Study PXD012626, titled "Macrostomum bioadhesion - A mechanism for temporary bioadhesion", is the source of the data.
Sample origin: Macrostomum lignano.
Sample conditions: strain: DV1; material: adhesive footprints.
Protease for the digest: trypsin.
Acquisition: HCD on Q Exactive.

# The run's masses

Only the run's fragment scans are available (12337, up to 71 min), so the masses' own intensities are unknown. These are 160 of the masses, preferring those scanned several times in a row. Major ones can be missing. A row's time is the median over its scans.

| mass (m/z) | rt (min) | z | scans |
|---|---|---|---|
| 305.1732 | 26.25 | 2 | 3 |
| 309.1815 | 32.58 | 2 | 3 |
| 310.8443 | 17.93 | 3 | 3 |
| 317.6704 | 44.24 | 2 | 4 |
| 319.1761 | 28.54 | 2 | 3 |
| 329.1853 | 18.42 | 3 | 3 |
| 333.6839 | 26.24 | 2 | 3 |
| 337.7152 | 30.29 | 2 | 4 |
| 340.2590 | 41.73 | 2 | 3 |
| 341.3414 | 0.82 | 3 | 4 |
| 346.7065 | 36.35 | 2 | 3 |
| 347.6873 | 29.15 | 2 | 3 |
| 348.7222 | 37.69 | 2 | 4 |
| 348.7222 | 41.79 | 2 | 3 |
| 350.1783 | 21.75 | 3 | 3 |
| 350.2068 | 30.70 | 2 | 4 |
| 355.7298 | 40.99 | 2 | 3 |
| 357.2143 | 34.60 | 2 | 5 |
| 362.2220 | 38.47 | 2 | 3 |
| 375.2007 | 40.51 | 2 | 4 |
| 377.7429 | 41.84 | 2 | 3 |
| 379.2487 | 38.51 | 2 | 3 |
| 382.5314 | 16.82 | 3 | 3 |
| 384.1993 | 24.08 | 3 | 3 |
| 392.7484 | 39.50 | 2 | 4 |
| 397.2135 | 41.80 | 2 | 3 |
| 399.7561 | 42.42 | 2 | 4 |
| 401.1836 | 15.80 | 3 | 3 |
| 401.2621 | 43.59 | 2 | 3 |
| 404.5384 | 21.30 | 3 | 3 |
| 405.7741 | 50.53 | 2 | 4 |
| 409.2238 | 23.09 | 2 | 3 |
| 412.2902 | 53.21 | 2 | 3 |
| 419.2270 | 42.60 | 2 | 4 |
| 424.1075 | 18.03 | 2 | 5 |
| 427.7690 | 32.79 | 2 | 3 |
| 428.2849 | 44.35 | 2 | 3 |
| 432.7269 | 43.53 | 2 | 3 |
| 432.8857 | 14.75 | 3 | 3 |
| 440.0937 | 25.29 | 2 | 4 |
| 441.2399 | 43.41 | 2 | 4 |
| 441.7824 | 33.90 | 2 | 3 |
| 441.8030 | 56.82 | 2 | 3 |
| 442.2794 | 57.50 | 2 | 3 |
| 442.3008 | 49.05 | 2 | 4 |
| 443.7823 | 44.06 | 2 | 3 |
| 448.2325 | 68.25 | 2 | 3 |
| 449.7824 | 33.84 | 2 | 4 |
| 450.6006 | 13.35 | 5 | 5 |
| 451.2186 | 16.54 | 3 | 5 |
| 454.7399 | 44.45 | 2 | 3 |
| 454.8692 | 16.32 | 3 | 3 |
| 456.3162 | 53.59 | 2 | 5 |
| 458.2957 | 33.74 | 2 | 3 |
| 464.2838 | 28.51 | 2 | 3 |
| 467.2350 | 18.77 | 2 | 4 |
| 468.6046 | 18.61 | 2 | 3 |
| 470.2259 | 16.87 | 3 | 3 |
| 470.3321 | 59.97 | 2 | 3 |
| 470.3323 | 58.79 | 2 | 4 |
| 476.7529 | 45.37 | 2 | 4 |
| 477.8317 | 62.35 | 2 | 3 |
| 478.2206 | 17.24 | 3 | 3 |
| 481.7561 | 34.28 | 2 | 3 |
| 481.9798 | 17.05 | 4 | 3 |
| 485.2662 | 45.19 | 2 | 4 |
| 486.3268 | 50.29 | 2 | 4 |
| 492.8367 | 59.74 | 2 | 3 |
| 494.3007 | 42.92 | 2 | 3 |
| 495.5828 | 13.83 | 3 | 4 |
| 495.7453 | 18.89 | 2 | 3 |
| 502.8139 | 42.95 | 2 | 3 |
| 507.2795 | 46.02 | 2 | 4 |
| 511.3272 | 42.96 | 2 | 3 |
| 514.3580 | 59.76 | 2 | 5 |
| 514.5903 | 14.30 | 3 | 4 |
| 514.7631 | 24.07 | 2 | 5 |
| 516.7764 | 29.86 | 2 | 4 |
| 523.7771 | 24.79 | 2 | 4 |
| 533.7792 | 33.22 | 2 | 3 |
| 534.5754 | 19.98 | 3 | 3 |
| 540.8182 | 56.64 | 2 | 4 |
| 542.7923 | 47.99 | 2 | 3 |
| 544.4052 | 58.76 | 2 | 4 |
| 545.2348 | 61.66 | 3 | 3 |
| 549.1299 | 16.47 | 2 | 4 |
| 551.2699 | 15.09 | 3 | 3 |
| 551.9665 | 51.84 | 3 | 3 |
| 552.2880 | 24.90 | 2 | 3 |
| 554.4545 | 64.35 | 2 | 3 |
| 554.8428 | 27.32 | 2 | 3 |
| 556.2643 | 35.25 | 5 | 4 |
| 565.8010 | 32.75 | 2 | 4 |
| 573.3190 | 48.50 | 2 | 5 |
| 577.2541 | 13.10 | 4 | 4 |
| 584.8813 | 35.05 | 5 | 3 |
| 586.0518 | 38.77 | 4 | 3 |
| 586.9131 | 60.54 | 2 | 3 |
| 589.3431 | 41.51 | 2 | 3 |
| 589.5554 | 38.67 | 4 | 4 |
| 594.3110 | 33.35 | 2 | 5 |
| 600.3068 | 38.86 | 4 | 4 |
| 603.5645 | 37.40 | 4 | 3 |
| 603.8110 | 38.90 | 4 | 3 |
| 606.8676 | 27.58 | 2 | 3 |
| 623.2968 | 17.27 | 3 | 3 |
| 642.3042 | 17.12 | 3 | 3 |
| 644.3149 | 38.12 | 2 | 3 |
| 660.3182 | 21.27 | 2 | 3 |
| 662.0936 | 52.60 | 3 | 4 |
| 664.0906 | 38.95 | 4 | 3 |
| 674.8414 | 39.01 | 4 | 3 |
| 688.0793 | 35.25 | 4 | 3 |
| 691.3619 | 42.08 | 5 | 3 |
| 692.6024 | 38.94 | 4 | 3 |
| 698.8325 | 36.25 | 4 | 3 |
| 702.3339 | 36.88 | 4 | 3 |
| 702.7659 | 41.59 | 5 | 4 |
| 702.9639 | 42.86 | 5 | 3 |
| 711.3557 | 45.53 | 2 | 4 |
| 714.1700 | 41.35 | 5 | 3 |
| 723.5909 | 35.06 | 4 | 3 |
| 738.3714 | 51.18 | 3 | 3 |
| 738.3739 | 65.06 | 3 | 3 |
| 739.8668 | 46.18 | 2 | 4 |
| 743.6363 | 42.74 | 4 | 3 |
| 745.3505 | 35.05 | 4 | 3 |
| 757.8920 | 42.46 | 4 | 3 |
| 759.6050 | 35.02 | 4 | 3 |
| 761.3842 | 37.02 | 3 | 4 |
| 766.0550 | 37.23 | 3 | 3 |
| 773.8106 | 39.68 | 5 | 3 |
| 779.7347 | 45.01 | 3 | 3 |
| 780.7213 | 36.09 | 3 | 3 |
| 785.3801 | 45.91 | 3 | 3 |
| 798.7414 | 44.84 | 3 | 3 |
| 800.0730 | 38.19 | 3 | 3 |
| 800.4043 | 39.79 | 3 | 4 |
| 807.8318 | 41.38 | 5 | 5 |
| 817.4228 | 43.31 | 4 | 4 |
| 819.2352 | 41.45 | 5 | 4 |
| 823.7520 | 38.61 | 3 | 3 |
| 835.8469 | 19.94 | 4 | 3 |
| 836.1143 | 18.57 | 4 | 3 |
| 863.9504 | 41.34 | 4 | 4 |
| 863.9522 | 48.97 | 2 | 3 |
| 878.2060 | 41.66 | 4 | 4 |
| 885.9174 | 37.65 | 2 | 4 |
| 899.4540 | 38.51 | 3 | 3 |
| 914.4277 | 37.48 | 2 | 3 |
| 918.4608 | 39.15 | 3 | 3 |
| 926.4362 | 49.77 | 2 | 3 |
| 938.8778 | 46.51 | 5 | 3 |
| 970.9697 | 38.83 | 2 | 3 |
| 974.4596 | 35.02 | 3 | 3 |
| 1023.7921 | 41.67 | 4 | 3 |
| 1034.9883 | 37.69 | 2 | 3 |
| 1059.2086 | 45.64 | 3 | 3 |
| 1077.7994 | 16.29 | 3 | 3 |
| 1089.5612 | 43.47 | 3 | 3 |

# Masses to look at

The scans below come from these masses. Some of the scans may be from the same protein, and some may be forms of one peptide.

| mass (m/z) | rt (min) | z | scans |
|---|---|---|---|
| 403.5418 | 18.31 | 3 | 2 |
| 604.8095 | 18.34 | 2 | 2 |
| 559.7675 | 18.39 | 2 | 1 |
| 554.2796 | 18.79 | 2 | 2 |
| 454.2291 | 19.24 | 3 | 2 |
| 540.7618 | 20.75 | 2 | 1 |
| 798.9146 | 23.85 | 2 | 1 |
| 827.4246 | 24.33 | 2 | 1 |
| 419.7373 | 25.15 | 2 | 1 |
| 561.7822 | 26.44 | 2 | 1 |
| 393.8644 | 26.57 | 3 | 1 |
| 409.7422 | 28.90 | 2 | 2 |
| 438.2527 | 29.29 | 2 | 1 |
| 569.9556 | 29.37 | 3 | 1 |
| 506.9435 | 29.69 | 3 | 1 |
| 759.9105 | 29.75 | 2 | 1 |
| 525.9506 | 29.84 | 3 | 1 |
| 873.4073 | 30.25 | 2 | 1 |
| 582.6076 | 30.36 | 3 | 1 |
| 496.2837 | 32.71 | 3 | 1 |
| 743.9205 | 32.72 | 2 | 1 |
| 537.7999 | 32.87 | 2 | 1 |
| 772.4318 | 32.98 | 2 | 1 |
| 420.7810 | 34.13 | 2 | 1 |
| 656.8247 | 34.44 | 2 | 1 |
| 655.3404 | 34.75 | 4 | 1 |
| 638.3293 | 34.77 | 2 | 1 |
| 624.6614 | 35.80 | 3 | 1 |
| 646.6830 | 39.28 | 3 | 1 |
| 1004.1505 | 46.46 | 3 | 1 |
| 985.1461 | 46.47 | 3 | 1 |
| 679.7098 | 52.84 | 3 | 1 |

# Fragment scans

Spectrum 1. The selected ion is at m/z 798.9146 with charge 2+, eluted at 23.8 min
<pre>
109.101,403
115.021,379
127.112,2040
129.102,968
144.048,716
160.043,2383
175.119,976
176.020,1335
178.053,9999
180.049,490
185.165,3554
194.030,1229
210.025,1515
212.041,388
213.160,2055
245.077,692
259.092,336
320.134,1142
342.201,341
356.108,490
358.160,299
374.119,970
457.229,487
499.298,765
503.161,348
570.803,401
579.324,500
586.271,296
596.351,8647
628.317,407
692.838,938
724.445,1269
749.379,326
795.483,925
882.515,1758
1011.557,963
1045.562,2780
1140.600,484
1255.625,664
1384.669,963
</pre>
Plausible peptides:
- VIEDEESAKPPQVR: 0.99
Interpreted peaks: 596.351 y5; 185.165 a2; 213.160 b2; 882.515 y8; 724.445 y6; 175.119 y1; 374.119 internal-EDE; 1011.557 y9; 1384.669 y12; 692.838 y12²⁺; 795.483 y7; 499.298 y4; 245.077 internal-ED; 1255.625 y11; 579.324 y5-NH3; 356.108 internal-EDE-H2O; 457.229 b4; 1140.600 y10; 628.317 y11²⁺; 570.803 y10²⁺; 503.161 internal-EDEE; 342.201 b3; 259.092 internal-EE; 749.379 y13²⁺; 358.160 internal-IED; 586.271 b5

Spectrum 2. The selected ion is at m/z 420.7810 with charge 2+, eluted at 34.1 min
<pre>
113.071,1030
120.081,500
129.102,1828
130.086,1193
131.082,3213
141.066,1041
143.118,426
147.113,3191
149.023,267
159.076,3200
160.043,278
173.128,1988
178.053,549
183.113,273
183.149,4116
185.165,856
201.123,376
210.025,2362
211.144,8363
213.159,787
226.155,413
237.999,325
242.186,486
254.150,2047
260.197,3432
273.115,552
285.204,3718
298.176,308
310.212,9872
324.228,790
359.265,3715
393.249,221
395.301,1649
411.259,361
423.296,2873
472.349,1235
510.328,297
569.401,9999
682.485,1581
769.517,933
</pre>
Plausible peptides:
- ASLPIVIK: 0.99
Interpreted peaks: 569.401 y5; 310.212 internal-PIV; 211.144 internal-LP; 183.149 internal-LP-CO; 285.204 y5²⁺; 359.265 y3; 260.197 y2; 131.082 a2; 159.076 b2; 147.113 y1; 423.296 internal-LPIV; 254.150 b3-H2O; 173.128 internal-SL-CO; 129.102 y1-H2O; 682.485 y6; 472.349 y4; 130.086 y1-NH3; 141.066 b2-H2O; 769.517 y7; 185.165 internal-IV-CO; 324.228 internal-LPI; 213.159 internal-IV; 242.186 y2-H2O; 201.123 internal-SL; 411.259 internal-SLPI; 298.176 internal-SLP; 183.113 internal-SL-H2O

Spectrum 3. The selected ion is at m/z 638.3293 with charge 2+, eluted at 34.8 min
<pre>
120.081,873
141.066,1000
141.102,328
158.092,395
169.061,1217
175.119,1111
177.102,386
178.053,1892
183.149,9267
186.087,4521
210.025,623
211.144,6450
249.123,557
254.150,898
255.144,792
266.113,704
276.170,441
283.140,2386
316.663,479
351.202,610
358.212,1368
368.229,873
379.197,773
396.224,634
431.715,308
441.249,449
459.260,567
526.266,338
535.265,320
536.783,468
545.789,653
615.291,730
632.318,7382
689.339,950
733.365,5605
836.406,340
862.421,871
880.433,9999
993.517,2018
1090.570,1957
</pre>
Plausible peptides:
- ANPLFTPSC[+57.0215]IR: 0.99
Interpreted peaks: 880.433 y7; 183.149 internal-PL-CO; 632.318 y5; 211.144 internal-PL; 733.365 y6; 186.087 b2; 283.140 b3; 993.517 y8; 1090.570 y9; 358.212 internal-PLF; 169.061 b2-NH3; 175.119 y1; 120.081 immonium F; 368.229 a4; 862.421 y7-H2O; 255.144 a3; 379.197 b4-NH3; 615.291 y5-NH3; 266.113 b3-NH3; 545.789 y9²⁺; 396.224 b4; 459.260 internal-PLFT; 249.123 internal-FT; 316.663 y5²⁺; 536.783 y9-H2O²⁺; 158.092 a2; 526.266 b5-NH3; 535.265 y4; 431.715 y7-H2O²⁺

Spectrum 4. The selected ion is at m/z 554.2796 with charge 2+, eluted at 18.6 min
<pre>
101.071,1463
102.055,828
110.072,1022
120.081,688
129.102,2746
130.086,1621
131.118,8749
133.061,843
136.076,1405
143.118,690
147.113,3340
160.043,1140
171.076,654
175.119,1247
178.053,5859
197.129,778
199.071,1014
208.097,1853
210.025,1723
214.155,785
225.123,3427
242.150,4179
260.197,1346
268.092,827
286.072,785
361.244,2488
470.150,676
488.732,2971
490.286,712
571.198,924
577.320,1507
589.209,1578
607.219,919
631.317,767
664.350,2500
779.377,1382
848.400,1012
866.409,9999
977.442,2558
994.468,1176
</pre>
Plausible peptides:
- IQSDSSETIK: 0.99
Interpreted peaks: 866.409 y8; 242.150 b2; 225.123 b2-NH3; 147.113 y1; 488.732 y9-H2O²⁺; 129.102 y1-H2O; 977.442 y9-NH3; 664.350 y6; 361.244 y3; 130.086 y1-NH3; 577.320 y5; 101.071 immonium Q; 779.377 y7; 260.197 y2; 994.468 y9; 848.400 y8-H2O; 102.055 immonium E; 214.155 a2; 490.286 y4

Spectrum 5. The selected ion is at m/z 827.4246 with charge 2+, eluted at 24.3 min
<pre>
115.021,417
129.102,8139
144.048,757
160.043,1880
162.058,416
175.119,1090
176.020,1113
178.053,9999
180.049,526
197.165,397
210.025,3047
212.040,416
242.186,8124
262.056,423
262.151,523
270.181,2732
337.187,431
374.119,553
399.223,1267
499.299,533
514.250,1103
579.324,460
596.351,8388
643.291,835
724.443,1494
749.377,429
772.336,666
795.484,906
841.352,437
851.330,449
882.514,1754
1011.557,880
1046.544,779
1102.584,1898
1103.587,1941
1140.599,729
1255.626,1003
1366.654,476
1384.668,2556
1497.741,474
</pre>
Relative to scan 1, this peptide measures about 57.02 Da heavier. Recurring here: scan 1's y6, y7, y8, y9, y10, y11, y12 and y13²⁺. Moved by the same mass: scan 1's b2 to 270.181, b3 to 399.223, b4 to 514.250, b5 to 643.291.
Plausible peptides:
- [+57.0215]-VIEDEESAKPPQVR: 0.85
Interpreted peaks: 596.351 y5; 129.102 a1; 242.186 a2; 270.181 b2; 1384.668 y12; 882.514 y8; 724.443 y6; 399.223 b3; 514.250 b4; 175.119 y1; 1255.626 y11; 795.484 y7; 1011.557 y9; 643.291 b5; 1140.599 y10; 772.336 b6; 374.119 internal-EDE; 499.299 y4; 1366.654 y12-H2O; 1497.741 y13; 579.324 y5-NH3; 841.352 b7-H2O; 749.377 y13²⁺

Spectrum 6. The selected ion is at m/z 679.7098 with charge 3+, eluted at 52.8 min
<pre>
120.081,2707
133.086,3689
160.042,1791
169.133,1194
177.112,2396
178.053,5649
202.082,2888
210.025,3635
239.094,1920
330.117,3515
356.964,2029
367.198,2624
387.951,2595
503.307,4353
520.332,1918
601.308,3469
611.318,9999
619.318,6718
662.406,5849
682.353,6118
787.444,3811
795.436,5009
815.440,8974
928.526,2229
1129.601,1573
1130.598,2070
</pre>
Plausible peptides:
- RLDFSPVLSNLLAPFGYK: 0.90
Interpreted peaks: 611.318 y5; 815.440 b7; 619.318 b5; 682.353 y6; 795.436 y7; 787.444 a7; 601.308 b5-H2O; 202.082 internal-SN; 120.081 immonium F; 367.198 y3; 928.526 b8; 1130.598 b10 iso1; 1129.601 b10

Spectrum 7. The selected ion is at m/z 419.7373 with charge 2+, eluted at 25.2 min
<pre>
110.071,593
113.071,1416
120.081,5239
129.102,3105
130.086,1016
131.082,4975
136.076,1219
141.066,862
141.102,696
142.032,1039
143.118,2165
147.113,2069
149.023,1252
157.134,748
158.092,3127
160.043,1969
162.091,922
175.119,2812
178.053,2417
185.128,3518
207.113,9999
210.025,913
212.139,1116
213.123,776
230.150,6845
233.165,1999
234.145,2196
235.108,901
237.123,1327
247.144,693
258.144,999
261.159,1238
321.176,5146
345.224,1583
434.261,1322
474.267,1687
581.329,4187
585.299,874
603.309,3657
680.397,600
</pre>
Plausible peptides:
- [+57.0215]-TVFISSK: 0.85
Interpreted peaks: 230.150 a2; 120.081 immonium F; 321.176 y3; 131.082 a1; 581.329 y5; 129.102 y1-H2O; 234.145 y2; 147.113 y1; 434.261 y4; 130.086 y1-NH3; 258.144 b2; 680.397 y6

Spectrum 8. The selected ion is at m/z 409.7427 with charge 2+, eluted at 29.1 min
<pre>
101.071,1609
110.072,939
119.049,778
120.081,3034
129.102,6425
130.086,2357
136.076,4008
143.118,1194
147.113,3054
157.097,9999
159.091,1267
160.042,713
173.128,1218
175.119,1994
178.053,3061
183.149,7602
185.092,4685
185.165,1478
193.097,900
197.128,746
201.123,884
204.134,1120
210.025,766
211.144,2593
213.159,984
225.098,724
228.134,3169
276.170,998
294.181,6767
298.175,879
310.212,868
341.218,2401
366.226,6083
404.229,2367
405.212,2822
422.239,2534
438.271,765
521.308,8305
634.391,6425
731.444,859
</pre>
Plausible peptides:
- SPIVQFK: 0.99
Interpreted peaks: 157.097 a2; 521.308 y4; 183.149 internal-PI-CO; 294.181 y2; 129.102 y1-H2O; 634.391 y5; 366.226 y6²⁺; 185.092 b2; 228.134 internal-VQ; 147.113 y1; 120.081 immonium F; 405.212 y3-NH3; 211.144 internal-PI; 422.239 y3; 341.218 internal-IVQ; 404.229 y3-H2O; 130.086 y1-NH3; 101.071 immonium Q; 185.165 internal-IV-CO; 276.170 y2-H2O; 213.159 internal-IV; 298.175 b3; 310.212 internal-PIV; 731.444 y6; 438.271 internal-PIVQ

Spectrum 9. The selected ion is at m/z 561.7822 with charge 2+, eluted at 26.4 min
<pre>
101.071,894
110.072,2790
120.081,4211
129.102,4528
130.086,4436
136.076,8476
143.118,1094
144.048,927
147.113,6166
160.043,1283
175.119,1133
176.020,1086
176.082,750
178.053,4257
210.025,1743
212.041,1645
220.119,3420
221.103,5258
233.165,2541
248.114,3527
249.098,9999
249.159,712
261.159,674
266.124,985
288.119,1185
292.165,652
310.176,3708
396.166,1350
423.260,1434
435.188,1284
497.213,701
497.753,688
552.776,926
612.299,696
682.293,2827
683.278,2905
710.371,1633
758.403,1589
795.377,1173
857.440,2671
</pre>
Plausible peptides:
- QHFTADLYK: 0.99
Interpreted peaks: 249.098 b2-NH3; 136.076 immonium Y; 147.113 y1; 129.102 y1-H2O; 130.086 y1-NH3; 120.081 immonium F; 310.176 y2; 248.114 b2-H2O; 683.278 b6-NH3; 682.293 b6-H2O; 110.072 immonium H; 857.440 y7; 710.371 y6; 423.260 y3; 396.166 b3-NH3; 435.188 internal-FTAD; 288.119 internal-TAD; 795.377 b7-H2O; 266.124 b2; 552.776 p-H2O²⁺; 101.071 a1; 497.213 b4-NH3; 497.753 y8²⁺; 292.165 y2-H2O

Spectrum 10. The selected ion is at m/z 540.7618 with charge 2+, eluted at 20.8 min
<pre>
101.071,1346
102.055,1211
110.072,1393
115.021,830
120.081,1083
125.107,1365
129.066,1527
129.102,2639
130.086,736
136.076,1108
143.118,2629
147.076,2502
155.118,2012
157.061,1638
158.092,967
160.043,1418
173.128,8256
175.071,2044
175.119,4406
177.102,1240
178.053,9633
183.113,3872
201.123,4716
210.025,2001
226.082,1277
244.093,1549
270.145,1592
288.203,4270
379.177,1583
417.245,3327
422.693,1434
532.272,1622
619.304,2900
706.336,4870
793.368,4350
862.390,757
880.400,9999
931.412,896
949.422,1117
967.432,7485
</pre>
Plausible peptides:
- LSSSSSDELR: 0.99
Interpreted peaks: 880.400 y8; 173.128 a2; 967.432 y9; 706.336 y6; 201.123 b2; 175.119 y1; 793.368 y7; 288.203 y2; 183.113 b2-H2O; 417.245 y3; 619.304 y5; 147.076 internal-SS-CO; 175.071 internal-SS; 157.061 internal-SS-H2O; 532.272 y4; 270.145 b3-H2O; 102.055 immonium E; 949.422 y9-H2O; 158.092 y1-NH3; 862.390 y8-H2O

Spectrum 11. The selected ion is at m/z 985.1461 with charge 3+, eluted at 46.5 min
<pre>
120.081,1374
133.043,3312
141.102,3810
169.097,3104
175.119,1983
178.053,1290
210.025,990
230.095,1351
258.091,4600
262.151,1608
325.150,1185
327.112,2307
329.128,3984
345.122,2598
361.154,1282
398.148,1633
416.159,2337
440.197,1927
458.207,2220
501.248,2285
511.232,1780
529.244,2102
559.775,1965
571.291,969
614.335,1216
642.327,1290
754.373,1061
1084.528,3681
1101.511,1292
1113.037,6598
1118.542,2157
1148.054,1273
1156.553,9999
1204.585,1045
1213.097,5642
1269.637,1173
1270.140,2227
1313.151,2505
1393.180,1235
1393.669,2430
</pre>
Plausible peptides:
- APC[+57.0215]SLLSGPSEFTVFLEPTTEEETRR: 0.90
Interpreted peaks: 1156.553 y20²⁺; 1113.037 y19²⁺; 1213.097 y21²⁺; 258.091 internal-PC[+57.0215]; 329.128 b3; 141.102 a2; 1084.528 y18²⁺; 133.043 immonium C(cam); 169.097 b2; 345.122 internal-PC[+57.0215]S; 1313.151 y23²⁺; 416.159 b4; 327.112 internal-PC[+57.0215]S-H2O; 501.248 a5; 1270.140 y22²⁺ iso1; 458.207 internal-PC[+57.0215]SL; 1118.542 y9; 529.244 b5; 175.119 y1; 559.775 y9²⁺; 511.232 b5-H2O; 398.148 b4-H2O; 120.081 immonium F; 230.095 internal-PC[+57.0215]-CO; 1101.511 y9-NH3; 642.327 b6; 361.154 internal-C[+57.0215]SL; 1393.180 y24²⁺; 614.335 a6; 1269.637 y22²⁺; 754.373 y12²⁺; 1204.585 y21-NH3²⁺; 571.291 internal-PC[+57.0215]SLL

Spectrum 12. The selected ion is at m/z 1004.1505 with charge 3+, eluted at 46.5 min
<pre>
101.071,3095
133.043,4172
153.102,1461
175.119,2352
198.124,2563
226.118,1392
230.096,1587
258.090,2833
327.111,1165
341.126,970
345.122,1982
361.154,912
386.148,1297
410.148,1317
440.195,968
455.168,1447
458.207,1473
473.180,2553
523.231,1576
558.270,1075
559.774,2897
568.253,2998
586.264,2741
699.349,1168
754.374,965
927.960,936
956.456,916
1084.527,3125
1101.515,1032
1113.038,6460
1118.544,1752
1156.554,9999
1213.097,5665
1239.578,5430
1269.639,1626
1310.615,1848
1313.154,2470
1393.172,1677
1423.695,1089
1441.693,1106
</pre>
Plausible peptides:
- [+57.0215]-APC[+57.0215]SLLSGPSEFTVFLEPTTEEETRR: 0.40
Interpreted peaks: 1156.554 y20²⁺; 1113.038 y19²⁺; 1213.097 y21²⁺; 133.043 immonium C(cam); 1084.527 y18²⁺; 101.071 a1; 568.253 b5-H2O; 559.774 y9²⁺; 258.090 internal-PC[+57.0215]; 586.264 b5; 198.124 a2; 473.180 b4; 1313.154 y23²⁺; 175.119 y1; 345.122 internal-PC[+57.0215]S; 1118.544 y9; 1393.172 y24²⁺; 1269.639 y22²⁺; 230.096 internal-PC[+57.0215]-CO; 458.207 internal-PC[+57.0215]SL; 455.168 b4-H2O; 226.118 b2; 386.148 b3; 699.349 b6; 327.111 internal-PC[+57.0215]S-H2O; 1441.693 y25²⁺; 558.270 a5; 1101.515 y9-NH3; 754.374 y12²⁺; 927.960 y15²⁺; 361.154 internal-C[+57.0215]SL

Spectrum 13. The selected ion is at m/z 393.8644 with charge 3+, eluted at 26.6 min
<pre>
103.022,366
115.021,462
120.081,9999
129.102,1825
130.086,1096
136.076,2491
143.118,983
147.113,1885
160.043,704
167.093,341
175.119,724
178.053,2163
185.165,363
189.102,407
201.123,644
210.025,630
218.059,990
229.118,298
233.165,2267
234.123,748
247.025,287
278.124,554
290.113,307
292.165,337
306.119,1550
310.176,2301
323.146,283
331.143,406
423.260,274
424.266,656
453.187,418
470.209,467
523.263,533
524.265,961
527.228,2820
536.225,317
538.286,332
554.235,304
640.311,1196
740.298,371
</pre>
Plausible peptides:
- QH[+57.0215]FTADLYK: 0.45
- [+57.0215]-QHFTADLYK: 0.25
Interpreted peaks (top candidate): 120.081 immonium F; 136.076 immonium Y; 310.176 y2; 147.113 y1; 129.102 y1-H2O; 306.119 b2-NH3; 130.086 y1-NH3; 201.123 internal-DL-CO; 470.209 b3; 453.187 b3-NH3; 740.298 b6-NH3; 292.165 y2-H2O; 538.286 y4; 554.235 b4-NH3; 229.118 internal-DL; 323.146 b2; 423.260 y3

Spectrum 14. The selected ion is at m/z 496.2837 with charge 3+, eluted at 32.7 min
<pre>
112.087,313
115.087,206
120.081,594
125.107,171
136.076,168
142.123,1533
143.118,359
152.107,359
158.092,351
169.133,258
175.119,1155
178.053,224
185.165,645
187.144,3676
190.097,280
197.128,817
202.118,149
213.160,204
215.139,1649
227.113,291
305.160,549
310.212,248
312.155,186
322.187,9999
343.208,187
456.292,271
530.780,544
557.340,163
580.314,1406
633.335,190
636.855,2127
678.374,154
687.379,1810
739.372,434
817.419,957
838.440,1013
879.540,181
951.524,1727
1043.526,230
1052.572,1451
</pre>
Plausible peptides:
- ITIVSRPSPVDFR: 0.99
Interpreted peaks: 322.187 y2; 187.144 a2; 636.855 y11²⁺; 687.379 y12²⁺; 215.139 b2; 580.314 y10²⁺; 175.119 y1; 817.419 y7; 197.128 b2-H2O; 185.165 internal-IV-CO; 120.081 immonium F; 305.160 y2-NH3; 530.780 y9²⁺; 158.092 y1-NH3; 112.087 immonium R-NH3; 456.292 internal-IVSR; 310.212 b3-H2O; 1043.526 y9-NH3; 213.160 internal-IV; 633.335 y5; 343.208 internal-VSR; 312.155 internal-PVD; 678.374 y12-H2O²⁺

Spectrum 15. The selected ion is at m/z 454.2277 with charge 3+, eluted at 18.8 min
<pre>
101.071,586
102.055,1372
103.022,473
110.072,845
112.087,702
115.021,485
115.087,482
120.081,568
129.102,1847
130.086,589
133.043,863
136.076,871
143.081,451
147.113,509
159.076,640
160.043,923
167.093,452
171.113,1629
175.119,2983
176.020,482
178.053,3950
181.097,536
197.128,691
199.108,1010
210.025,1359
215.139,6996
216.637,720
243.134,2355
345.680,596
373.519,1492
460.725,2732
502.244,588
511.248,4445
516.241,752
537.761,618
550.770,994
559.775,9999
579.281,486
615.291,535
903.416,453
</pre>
Plausible peptides:
- LEPTTEEETRR: 0.99
Interpreted peaks: 559.775 y9²⁺; 215.139 a2; 511.248 y8²⁺; 175.119 y1; 460.725 y7²⁺; 243.134 b2; 171.113 internal-PT-CO; 373.519 y9³⁺; 102.055 immonium E; 199.108 internal-PT; 550.770 y9-H2O²⁺; 516.241 internal-EETR; 216.637 y3²⁺; 112.087 immonium R-NH3; 345.680 y5²⁺; 502.244 y8-H2O²⁺; 181.097 internal-PT-H2O; 615.291 y10-H2O²⁺; 903.416 y7-NH3

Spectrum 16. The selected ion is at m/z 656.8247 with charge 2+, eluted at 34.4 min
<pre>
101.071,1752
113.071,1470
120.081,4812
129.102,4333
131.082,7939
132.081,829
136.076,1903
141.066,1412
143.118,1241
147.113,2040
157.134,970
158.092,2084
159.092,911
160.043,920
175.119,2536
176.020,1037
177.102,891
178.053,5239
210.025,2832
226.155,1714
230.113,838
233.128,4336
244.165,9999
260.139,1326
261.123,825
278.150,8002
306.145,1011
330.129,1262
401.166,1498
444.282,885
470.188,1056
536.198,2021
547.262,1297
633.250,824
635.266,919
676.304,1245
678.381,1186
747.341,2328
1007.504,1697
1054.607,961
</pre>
Plausible peptides:
- [+57.0215]-TFDDVAYSIPK: 0.75
Interpreted peaks: 244.165 y2; 278.150 a2; 131.082 a1; 120.081 immonium F; 129.102 y1-H2O; 147.113 y1; 536.198 b4; 136.076 immonium Y; 226.155 y2-H2O; 1007.504 y9; 401.166 internal-DDVA; 330.129 internal-DDV; 678.381 y6; 306.145 b2; 635.266 b5; 444.282 y4

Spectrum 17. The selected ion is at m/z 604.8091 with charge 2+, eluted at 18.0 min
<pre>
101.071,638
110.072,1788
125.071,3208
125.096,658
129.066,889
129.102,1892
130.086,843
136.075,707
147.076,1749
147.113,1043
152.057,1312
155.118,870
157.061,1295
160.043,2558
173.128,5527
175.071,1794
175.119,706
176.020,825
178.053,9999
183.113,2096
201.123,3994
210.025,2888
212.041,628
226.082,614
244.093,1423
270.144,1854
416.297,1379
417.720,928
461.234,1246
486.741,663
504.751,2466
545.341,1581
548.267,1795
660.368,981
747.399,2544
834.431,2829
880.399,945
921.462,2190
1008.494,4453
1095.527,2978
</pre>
Relative to scan 10, this peptide measures about 128.09 Da heavier. Shared peaks include that scan's b2. Shifted by that mass: that scan's y2 to 416.297 (y3 here), y3 to 545.341 (y4 here), y4 to 660.368 (y5 here), y5 to 747.399 (y6 here), y6 to 834.431 (y7 here).
Plausible peptides:
- LSSSSSDELRK: 0.99
Interpreted peaks: 173.128 a2; 1008.494 y9; 201.123 b2; 1095.527 y10; 834.431 y7; 747.399 y6; 504.751 y9²⁺; 921.462 y8; 183.113 b2-H2O; 129.102 y1-H2O; 270.144 b3-H2O; 548.267 y10²⁺; 175.071 internal-SS; 147.076 internal-SS-CO; 545.341 y4; 416.297 y3; 157.061 internal-SS-H2O; 461.234 y8²⁺; 147.113 y1; 660.368 y5; 417.720 y7²⁺; 130.086 y1-NH3

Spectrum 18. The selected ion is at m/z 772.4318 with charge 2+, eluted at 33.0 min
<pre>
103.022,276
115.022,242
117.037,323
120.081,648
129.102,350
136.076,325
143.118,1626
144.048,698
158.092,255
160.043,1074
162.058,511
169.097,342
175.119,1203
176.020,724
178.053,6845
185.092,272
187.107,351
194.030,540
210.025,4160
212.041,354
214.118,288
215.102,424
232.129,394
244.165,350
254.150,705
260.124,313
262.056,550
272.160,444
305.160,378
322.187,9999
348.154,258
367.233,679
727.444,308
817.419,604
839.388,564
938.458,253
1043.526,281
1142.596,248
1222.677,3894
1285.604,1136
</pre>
Plausible peptides:
- [+57.0215]-ITIVSRPSPVDFR: 0.35
Interpreted peaks: 322.187 y2; 1222.677 b11; 143.118 a1; 175.119 y1; 254.150 b2-H2O; 367.233 b3-H2O; 120.081 immonium F; 817.419 y7; 272.160 b2; 215.102 internal-VD; 305.160 y2-NH3; 187.107 internal-VS; 244.165 a2; 169.097 internal-VS-H2O; 727.444 b6; 1043.526 y9-NH3; 185.092 internal-PS; 158.092 y1-NH3; 1142.596 y10-NH3

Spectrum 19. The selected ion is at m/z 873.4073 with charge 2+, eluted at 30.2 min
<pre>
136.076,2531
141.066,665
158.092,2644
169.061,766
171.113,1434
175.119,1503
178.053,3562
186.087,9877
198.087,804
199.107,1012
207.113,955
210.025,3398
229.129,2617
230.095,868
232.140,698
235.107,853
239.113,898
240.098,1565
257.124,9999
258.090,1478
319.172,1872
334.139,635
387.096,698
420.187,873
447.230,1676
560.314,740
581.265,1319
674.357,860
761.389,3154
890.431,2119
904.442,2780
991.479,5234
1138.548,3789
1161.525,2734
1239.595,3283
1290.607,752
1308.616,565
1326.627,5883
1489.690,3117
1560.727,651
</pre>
Plausible peptides:
- NAAYSTFTESNIQSGR: 0.99
Interpreted peaks: 257.124 b3; 186.087 b2; 1326.627 y12; 991.479 y9; 1138.548 y10; 1239.595 y11; 761.389 y7; 1489.690 y13; 158.092 a2; 229.129 a3; 136.076 immonium Y; 890.431 y8; 319.172 y3; 447.230 y4; 240.098 b3-NH3; 175.119 y1; 207.113 internal-AY-CO; 239.113 b3-H2O; 420.187 b4; 674.357 y6; 235.107 internal-AY; 169.061 b2-NH3; 560.314 y5; 232.140 y2; 1560.727 y14; 1308.616 y12-H2O

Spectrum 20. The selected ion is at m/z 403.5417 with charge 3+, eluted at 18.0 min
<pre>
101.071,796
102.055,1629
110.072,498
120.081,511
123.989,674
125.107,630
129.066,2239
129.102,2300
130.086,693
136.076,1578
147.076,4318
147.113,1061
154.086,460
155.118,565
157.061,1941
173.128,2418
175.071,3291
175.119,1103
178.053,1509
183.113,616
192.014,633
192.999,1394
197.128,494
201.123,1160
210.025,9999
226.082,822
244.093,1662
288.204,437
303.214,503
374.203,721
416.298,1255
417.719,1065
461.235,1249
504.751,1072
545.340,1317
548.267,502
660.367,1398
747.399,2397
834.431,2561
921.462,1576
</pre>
The same neutral mass as scan 17, in a different charge state and at about the same time. Shared peaks include scan 17's y5, y6, y7, y7²⁺, y8, y8²⁺, y9²⁺ and y10²⁺.
Plausible peptides:
- LSSSSSDELRK: 0.99
Interpreted peaks: 834.431 y7; 173.128 a2; 747.399 y6; 129.102 y1-H2O; 102.055 immonium E; 921.462 y8; 660.367 y5; 545.340 y4; 416.298 y3; 461.235 y8²⁺; 201.123 b2; 504.751 y9²⁺; 417.719 y7²⁺; 147.113 y1; 374.203 y6²⁺; 130.086 y1-NH3; 183.113 b2-H2O; 303.214 y2; 548.267 y10²⁺

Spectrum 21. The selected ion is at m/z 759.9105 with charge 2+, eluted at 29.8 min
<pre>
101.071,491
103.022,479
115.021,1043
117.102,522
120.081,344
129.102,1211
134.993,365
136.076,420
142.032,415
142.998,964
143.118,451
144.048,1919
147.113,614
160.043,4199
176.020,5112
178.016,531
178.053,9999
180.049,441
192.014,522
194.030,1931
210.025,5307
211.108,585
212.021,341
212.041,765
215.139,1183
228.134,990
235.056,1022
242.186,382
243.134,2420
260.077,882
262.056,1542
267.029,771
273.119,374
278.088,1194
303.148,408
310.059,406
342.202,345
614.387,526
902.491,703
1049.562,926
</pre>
Plausible peptides:
- IEVQFSSNPELKK: 0.90
Interpreted peaks: 243.134 b2; 129.102 y1-H2O; 215.139 a2; 1049.562 y9; 902.491 y8; 147.113 y1; 614.387 y5; 101.071 immonium Q; 342.202 b3; 120.081 immonium F

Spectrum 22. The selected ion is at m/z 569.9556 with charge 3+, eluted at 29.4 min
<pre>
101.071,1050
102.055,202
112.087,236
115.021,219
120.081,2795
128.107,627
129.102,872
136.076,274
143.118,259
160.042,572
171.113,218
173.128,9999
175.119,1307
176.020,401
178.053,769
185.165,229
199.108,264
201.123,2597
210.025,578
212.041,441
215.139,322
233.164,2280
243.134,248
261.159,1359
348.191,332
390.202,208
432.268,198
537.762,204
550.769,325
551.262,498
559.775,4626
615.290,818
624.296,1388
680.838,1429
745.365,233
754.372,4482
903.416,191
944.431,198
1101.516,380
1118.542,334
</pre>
Compared with scan 11, this peptide measures about 1245.57 Da lighter. The peaks in common include that scan's y1, y9, y9²⁺ and y12²⁺.
Plausible peptides:
- TVFLEPTTEEETRR: 0.90
Interpreted peaks: 173.128 a2; 559.775 y9²⁺; 754.372 y12²⁺; 120.081 immonium F; 201.123 b2; 233.164 internal-FL-CO; 680.838 y11²⁺; 624.296 y10²⁺; 261.159 internal-FL; 175.119 y1; 615.290 y10-H2O²⁺; 551.262 y9-NH3²⁺; 1101.516 y9-NH3; 1118.542 y9; 348.191 b3; 550.769 y9-H2O²⁺; 215.139 internal-LE-CO; 199.108 internal-PT; 243.134 internal-LE; 112.087 immonium R-NH3; 745.365 y12-H2O²⁺; 171.113 internal-PT-CO; 390.202 internal-FLE; 102.055 immonium E; 432.268 y3; 903.416 y7-NH3

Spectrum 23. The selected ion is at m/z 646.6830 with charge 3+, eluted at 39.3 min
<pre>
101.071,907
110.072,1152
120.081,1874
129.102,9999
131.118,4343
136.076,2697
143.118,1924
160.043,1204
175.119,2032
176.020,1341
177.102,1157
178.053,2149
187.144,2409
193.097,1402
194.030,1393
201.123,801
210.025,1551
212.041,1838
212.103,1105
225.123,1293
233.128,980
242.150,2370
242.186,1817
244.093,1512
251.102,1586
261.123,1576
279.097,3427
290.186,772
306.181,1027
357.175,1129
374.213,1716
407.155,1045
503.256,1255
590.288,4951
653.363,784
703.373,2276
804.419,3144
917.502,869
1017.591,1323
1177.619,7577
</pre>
Plausible peptides:
- IQDYLKPYLTLSEAQR: 0.99
Interpreted peaks: 1177.619 y10; 590.288 y5; 804.419 y7; 136.076 immonium Y; 242.150 b2; 703.373 y6; 175.119 y1; 374.213 y3; 225.123 b2-NH3; 503.256 y4; 357.175 b3; 407.155 internal-QDY; 101.071 immonium Q; 917.502 y8; 653.363 y11²⁺

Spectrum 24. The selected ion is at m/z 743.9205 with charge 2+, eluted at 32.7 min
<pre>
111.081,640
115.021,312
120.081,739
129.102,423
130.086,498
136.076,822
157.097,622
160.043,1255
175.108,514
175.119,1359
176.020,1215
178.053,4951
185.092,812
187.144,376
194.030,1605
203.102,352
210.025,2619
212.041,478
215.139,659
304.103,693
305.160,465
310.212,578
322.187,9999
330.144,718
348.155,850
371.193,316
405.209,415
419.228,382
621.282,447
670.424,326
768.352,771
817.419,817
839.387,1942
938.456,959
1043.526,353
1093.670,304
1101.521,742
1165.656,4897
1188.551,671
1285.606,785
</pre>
Same neutral mass as scan 14, at another charge and at about the same time. The peaks in common include that scan's b2, y1, y2 and y7.
Plausible peptides:
- ITIVSRPSPVDFR: 0.90
Interpreted peaks: 322.187 y2; 1165.656 b11; 175.119 y1; 817.419 y7; 185.092 internal-PS; 120.081 immonium F; 215.139 b2; 157.097 internal-PS-CO; 310.212 b3-H2O; 305.160 y2-NH3; 187.144 a2; 1043.526 y9-NH3; 670.424 b6

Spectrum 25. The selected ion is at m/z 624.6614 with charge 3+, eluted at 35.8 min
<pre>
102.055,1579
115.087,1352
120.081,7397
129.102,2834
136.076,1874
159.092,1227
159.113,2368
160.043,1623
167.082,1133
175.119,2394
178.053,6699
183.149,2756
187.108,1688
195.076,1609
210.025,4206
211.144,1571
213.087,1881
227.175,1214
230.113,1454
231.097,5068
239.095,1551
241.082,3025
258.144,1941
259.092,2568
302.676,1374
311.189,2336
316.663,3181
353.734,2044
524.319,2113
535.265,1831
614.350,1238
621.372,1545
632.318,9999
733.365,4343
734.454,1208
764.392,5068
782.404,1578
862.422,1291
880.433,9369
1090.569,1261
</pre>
Compared with scan 3, this peptide measures about 596.32 Da heavier. Recurring here: scan 3's y1, y4, y5, y5²⁺, y6, y7 and y9. Moved by the same mass: scan 3's b2 to 782.404 (b7 here).
Plausible peptides:
- EEPLKANPLFTPSC[+57.0215]IR: 0.90
Interpreted peaks: 632.318 y5; 880.433 y7; 120.081 immonium F; 231.097 a2; 764.392 b7-H2O; 733.365 y6; 316.663 y5²⁺; 241.082 b2-H2O; 183.149 internal-PL-CO; 259.092 b2; 175.119 y1; 524.319 internal-PLKAN; 535.265 y4; 102.055 a1; 782.404 b7; 211.144 internal-PL; 621.372 internal-PLKANP; 862.422 b8-NH3; 1090.569 y9

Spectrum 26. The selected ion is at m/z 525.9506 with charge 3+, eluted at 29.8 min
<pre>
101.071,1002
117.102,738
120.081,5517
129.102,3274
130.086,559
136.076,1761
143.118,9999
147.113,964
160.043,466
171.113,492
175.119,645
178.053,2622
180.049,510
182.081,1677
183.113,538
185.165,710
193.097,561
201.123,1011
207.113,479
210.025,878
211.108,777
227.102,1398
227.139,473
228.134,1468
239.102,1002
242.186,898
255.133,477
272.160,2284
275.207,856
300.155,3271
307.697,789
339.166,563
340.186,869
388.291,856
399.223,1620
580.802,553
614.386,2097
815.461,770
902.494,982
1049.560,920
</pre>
Compared with scan 21, the neutral mass is about 57.02 Da heavier. The peaks in common include scan 21's y1, y5, y8 and y9. Shifted by that mass: that scan's b2 to 300.155, b3 to 399.223.
Plausible peptides:
- [+57.0215]-IEVQFSSNPELKK: 0.85
Interpreted peaks: 143.118 a1; 120.081 immonium F; 129.102 y1-H2O; 300.155 b2; 272.160 a2; 614.386 y5; 399.223 b3; 228.134 internal-VQ; 227.102 internal-PE; 101.071 immonium Q; 902.494 y8; 147.113 y1; 1049.560 y9; 242.186 internal-LK; 340.186 internal-PEL; 275.207 y2; 388.291 y3; 307.697 y5²⁺; 815.461 y7; 130.086 y1-NH3; 580.802 y10-NH3²⁺; 171.113 b1

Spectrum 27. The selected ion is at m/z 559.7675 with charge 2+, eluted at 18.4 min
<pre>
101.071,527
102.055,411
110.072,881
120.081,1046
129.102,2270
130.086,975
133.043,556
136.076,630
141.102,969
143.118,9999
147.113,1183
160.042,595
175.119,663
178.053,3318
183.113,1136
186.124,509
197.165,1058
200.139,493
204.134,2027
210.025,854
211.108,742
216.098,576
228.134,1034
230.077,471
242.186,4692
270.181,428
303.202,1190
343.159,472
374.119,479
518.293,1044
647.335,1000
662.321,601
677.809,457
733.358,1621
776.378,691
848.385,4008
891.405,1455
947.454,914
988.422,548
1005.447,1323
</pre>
Plausible peptides:
- INDEESQVGK: 0.99
Interpreted peaks: 129.102 y1-H2O; 204.134 y2; 891.405 y8; 1005.447 y9; 303.202 y3; 147.113 y1; 518.293 y5; 228.134 b2; 647.335 y6; 130.086 y1-NH3; 211.108 b2-NH3; 776.378 y7; 988.422 y9-NH3; 101.071 immonium Q; 186.124 y2-H2O; 200.139 a2; 374.119 internal-DEE; 343.159 b3; 102.055 immonium E

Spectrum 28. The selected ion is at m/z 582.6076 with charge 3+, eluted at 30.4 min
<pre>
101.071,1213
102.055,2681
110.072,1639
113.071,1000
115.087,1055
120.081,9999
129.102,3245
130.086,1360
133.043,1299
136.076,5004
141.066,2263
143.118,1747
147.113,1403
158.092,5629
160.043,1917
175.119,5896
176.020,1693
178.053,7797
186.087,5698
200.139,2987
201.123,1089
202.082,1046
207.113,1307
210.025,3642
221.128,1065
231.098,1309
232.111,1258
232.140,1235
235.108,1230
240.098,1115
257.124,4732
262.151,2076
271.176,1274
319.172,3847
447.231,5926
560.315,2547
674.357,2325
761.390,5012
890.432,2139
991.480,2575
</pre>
The same neutral mass as scan 19, at another charge and at about the same time. The peaks in common include scan 19's y2, y3, y4, y5, y6, y7, y8 and y9.
Plausible peptides:
- NAAYSTFTESNIQSGR: 0.99
Interpreted peaks: 120.081 immonium F; 447.231 y4; 175.119 y1; 186.087 b2; 158.092 a2; 761.390 y7; 136.076 immonium Y; 257.124 b3; 319.172 y3; 102.055 immonium E; 991.480 y9; 560.315 y5; 674.357 y6; 890.432 y8; 231.098 internal-TE; 207.113 internal-AY-CO; 232.140 y2; 235.108 internal-AY; 101.071 immonium Q; 240.098 b3-NH3; 202.082 internal-SN

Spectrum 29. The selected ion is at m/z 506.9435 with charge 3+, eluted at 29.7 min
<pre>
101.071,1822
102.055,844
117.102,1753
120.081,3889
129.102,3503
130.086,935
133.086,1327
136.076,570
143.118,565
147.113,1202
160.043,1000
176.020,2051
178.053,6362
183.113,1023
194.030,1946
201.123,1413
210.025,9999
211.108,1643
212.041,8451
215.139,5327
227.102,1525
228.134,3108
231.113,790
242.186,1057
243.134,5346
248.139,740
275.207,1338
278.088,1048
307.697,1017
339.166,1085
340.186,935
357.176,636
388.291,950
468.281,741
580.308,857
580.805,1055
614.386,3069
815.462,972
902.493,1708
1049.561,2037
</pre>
Same neutral mass as scan 21, at another charge and at about the same time. Recurring here: that scan's b2, y1, y5, y8 and y9.
Plausible peptides:
- IEVQFSSNPELKK: 0.99
Interpreted peaks: 243.134 b2; 215.139 a2; 120.081 immonium F; 129.102 y1-H2O; 614.386 y5; 1049.561 y9; 101.071 immonium Q; 902.493 y8; 275.207 y2; 147.113 y1; 339.166 internal-EVQ-H2O; 580.805 y10-NH3²⁺; 307.697 y5²⁺; 815.462 y7; 388.291 y3; 130.086 y1-NH3; 340.186 internal-PEL; 580.308 y10-H2O²⁺; 102.055 immonium E; 468.281 internal-PELK; 357.176 internal-EVQ

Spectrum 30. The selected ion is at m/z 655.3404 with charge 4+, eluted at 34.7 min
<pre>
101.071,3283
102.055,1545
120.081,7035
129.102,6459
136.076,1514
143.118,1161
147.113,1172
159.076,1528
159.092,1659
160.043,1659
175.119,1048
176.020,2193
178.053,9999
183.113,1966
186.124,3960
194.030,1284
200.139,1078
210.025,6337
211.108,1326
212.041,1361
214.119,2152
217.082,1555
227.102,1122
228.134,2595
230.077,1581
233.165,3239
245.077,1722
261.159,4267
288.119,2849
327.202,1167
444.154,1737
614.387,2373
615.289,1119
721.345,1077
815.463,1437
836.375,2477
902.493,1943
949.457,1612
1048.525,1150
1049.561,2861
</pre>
Compared with scan 26, the neutral mass is about 1042.50 Da heavier. Recurring here: scan 26's y1, y5, y7, y8 and y9.
Plausible peptides:
- INDEESQVGKIEVQFSSNPELKK: 0.90
Interpreted peaks: 120.081 immonium F; 129.102 y1-H2O; 101.071 immonium Q; 1049.561 y9; 228.134 b2; 614.387 y5; 902.493 y8; 102.055 immonium E; 815.463 y7; 211.108 b2-NH3; 147.113 y1; 200.139 a2

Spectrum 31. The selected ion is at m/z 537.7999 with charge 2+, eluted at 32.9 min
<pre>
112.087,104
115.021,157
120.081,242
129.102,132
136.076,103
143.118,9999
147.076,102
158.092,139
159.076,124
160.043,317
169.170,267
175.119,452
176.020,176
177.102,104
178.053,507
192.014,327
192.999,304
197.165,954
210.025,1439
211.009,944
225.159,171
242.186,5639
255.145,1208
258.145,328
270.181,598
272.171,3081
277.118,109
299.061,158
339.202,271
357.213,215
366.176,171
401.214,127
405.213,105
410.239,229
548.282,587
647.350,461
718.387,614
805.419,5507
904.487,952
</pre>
Plausible peptides:
- [+57.0215]-LVSAVFEPR: 0.85
Interpreted peaks: 143.118 a1; 242.186 a2; 805.419 y7; 272.171 y2; 255.145 y2-NH3; 904.487 y8; 718.387 y6; 270.181 b2; 548.282 y4; 647.350 y5; 175.119 y1; 258.145 internal-VSA; 339.202 b3-H2O; 120.081 immonium F; 410.239 b4-H2O; 357.213 b3; 158.092 y1-NH3; 401.214 y3; 159.076 internal-SA; 277.118 internal-FE; 405.213 internal-SAVF; 112.087 immonium R-NH3

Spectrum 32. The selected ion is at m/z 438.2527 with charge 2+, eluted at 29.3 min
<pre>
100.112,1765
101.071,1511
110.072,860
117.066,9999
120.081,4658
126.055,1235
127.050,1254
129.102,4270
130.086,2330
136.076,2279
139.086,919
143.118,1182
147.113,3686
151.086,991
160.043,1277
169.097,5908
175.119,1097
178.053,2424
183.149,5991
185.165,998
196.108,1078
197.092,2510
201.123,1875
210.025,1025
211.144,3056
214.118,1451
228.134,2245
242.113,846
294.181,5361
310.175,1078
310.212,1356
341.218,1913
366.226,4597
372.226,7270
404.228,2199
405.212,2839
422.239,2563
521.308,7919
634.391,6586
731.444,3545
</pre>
Relative to scan 8, the neutral mass is about 57.02 Da heavier. Shared peaks include that scan's y1, y2, y3, y4, y5, y6 and y6²⁺. Shifted by that mass: that scan's b2 to 242.113.
Plausible peptides:
- [+57.0215]-SPIVQFK: 0.90
Interpreted peaks: 117.066 a1; 521.308 y4; 634.391 y5; 183.149 internal-PI-CO; 294.181 y2; 120.081 immonium F; 366.226 y6²⁺; 129.102 y1-H2O; 147.113 y1; 731.444 y6; 211.144 internal-PI; 405.212 y3-NH3; 422.239 y3; 130.086 y1-NH3; 228.134 internal-VQ; 404.228 y3-H2O; 341.218 internal-IVQ; 101.071 immonium Q; 214.118 a2; 310.212 internal-PIV; 242.113 b2

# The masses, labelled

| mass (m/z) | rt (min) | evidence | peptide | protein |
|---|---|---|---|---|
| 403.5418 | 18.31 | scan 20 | LSSSSSDELRK | VWFD domain-containing protein (A0A267G4B8) |
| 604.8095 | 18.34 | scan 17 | LSSSSSDELRK | VWFD domain-containing protein (A0A267G4B8) |
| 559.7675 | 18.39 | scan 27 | INDEESQVGK | VWFD domain-containing protein (A0A267G4B8) |
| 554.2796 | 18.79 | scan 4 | IQSDSSETIK | VWFD domain-containing protein (A0A267G4B8) |
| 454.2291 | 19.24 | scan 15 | LEPTTEEETRR | VWFD domain-containing protein (A0A267G4B8) |
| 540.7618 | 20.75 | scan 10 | LSSSSSDELR | VWFD domain-containing protein (A0A267G4B8) |
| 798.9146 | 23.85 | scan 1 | VIEDEESAKPPQVR | VWFD domain-containing protein (A0A267G4B8) |
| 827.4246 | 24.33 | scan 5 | [+57.0215]-VIEDEESAKPPQVR | VWFD domain-containing protein (A0A267G4B8) |
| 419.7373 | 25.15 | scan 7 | [+57.0215]-TVFISSK | VWFD domain-containing protein (A0A267G4B8) |
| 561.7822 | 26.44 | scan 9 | QHFTADLYK | VWFD domain-containing protein (A0A267G4B8) |
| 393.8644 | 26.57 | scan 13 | QH[+57.0215]FTADLYK (only a guess) | VWFD domain-containing protein (A0A267G4B8), if the peptide is right |
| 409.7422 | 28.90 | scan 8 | SPIVQFK | VWFD domain-containing protein (A0A267G4B8) |
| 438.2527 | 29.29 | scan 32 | [+57.0215]-SPIVQFK | VWFD domain-containing protein (A0A267G4B8) |
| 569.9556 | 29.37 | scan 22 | TVFLEPTTEEETRR | VWFD domain-containing protein (A0A267G4B8) |
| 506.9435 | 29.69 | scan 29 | IEVQFSSNPELKK | VWFD domain-containing protein (A0A267G4B8) |
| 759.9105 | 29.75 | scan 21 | IEVQFSSNPELKK | VWFD domain-containing protein (A0A267G4B8) |
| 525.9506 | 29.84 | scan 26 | [+57.0215]-IEVQFSSNPELKK | VWFD domain-containing protein (A0A267G4B8) |
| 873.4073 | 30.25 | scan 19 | NAAYSTFTESNIQSGR | VWFD domain-containing protein (A0A267G4B8) |
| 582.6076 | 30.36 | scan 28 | NAAYSTFTESNIQSGR | VWFD domain-containing protein (A0A267G4B8) |
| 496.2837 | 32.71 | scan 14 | ITIVSRPSPVDFR | VWFD domain-containing protein (A0A267G4B8) |
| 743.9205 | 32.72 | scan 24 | ITIVSRPSPVDFR | VWFD domain-containing protein (A0A267G4B8) |
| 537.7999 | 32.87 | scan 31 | [+57.0215]-LVSAVFEPR | VWFD domain-containing protein (A0A267G4B8) |
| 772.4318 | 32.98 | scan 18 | [+57.0215]-ITIVSRPSPVDFR (only a guess) | VWFD domain-containing protein (A0A267G4B8), if the peptide is right |
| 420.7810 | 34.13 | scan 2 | ASLPIVIK | VWFD domain-containing protein (A0A267G4B8) |
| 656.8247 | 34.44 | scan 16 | [+57.0215]-TFDDVAYSIPK (uncertain) | VWFD domain-containing protein (A0A267G4B8), if the peptide is right |
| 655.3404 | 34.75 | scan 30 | INDEESQVGKIEVQFSSNPELKK | VWFD domain-containing protein (A0A267G4B8) |
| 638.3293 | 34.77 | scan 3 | ANPLFTPSC[+57.0215]IR | VWFD domain-containing protein (A0A267G4B8) |
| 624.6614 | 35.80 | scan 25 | EEPLKANPLFTPSC[+57.0215]IR | VWFD domain-containing protein (A0A267G4B8) |
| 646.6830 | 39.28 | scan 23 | IQDYLKPYLTLSEAQR | VWFD domain-containing protein (A0A267G4B8) |
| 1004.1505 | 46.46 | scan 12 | [+57.0215]-APC[+57.0215]SLLSGPSEFTVFLEPTTEEETRR (only a guess) | VWFD domain-containing protein (A0A267G4B8), if the peptide is right |
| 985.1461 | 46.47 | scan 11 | APC[+57.0215]SLLSGPSEFTVFLEPTTEEETRR | VWFD domain-containing protein (A0A267G4B8) |
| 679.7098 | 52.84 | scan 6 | RLDFSPVLSNLLAPFGYK | VWFD domain-containing protein (A0A267G4B8) |

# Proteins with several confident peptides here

- Scans 1, 2, 3, 4, 5, 6, 7, 8, 9, 10, 11, 14, 15, 17, 19, 20, 21, 22, 23, 24, 25, 26, 27, 28, 29, 30, 31 and 32: 21 peptides of VWFD domain-containing protein (BOX15_Mlig008746g5, A0A267G4B8). These scans cover residues 939-949, 1017-1024, 1081-1103, 1123-1140, 1147-1188, 1191-1204, 1212-1221, 1224-1232, 1300-1322, 1354-1369, 1407-1422 and 1429-1441 of its 2152 residues. Scans 12, 13, 16 and 18 may belong here too.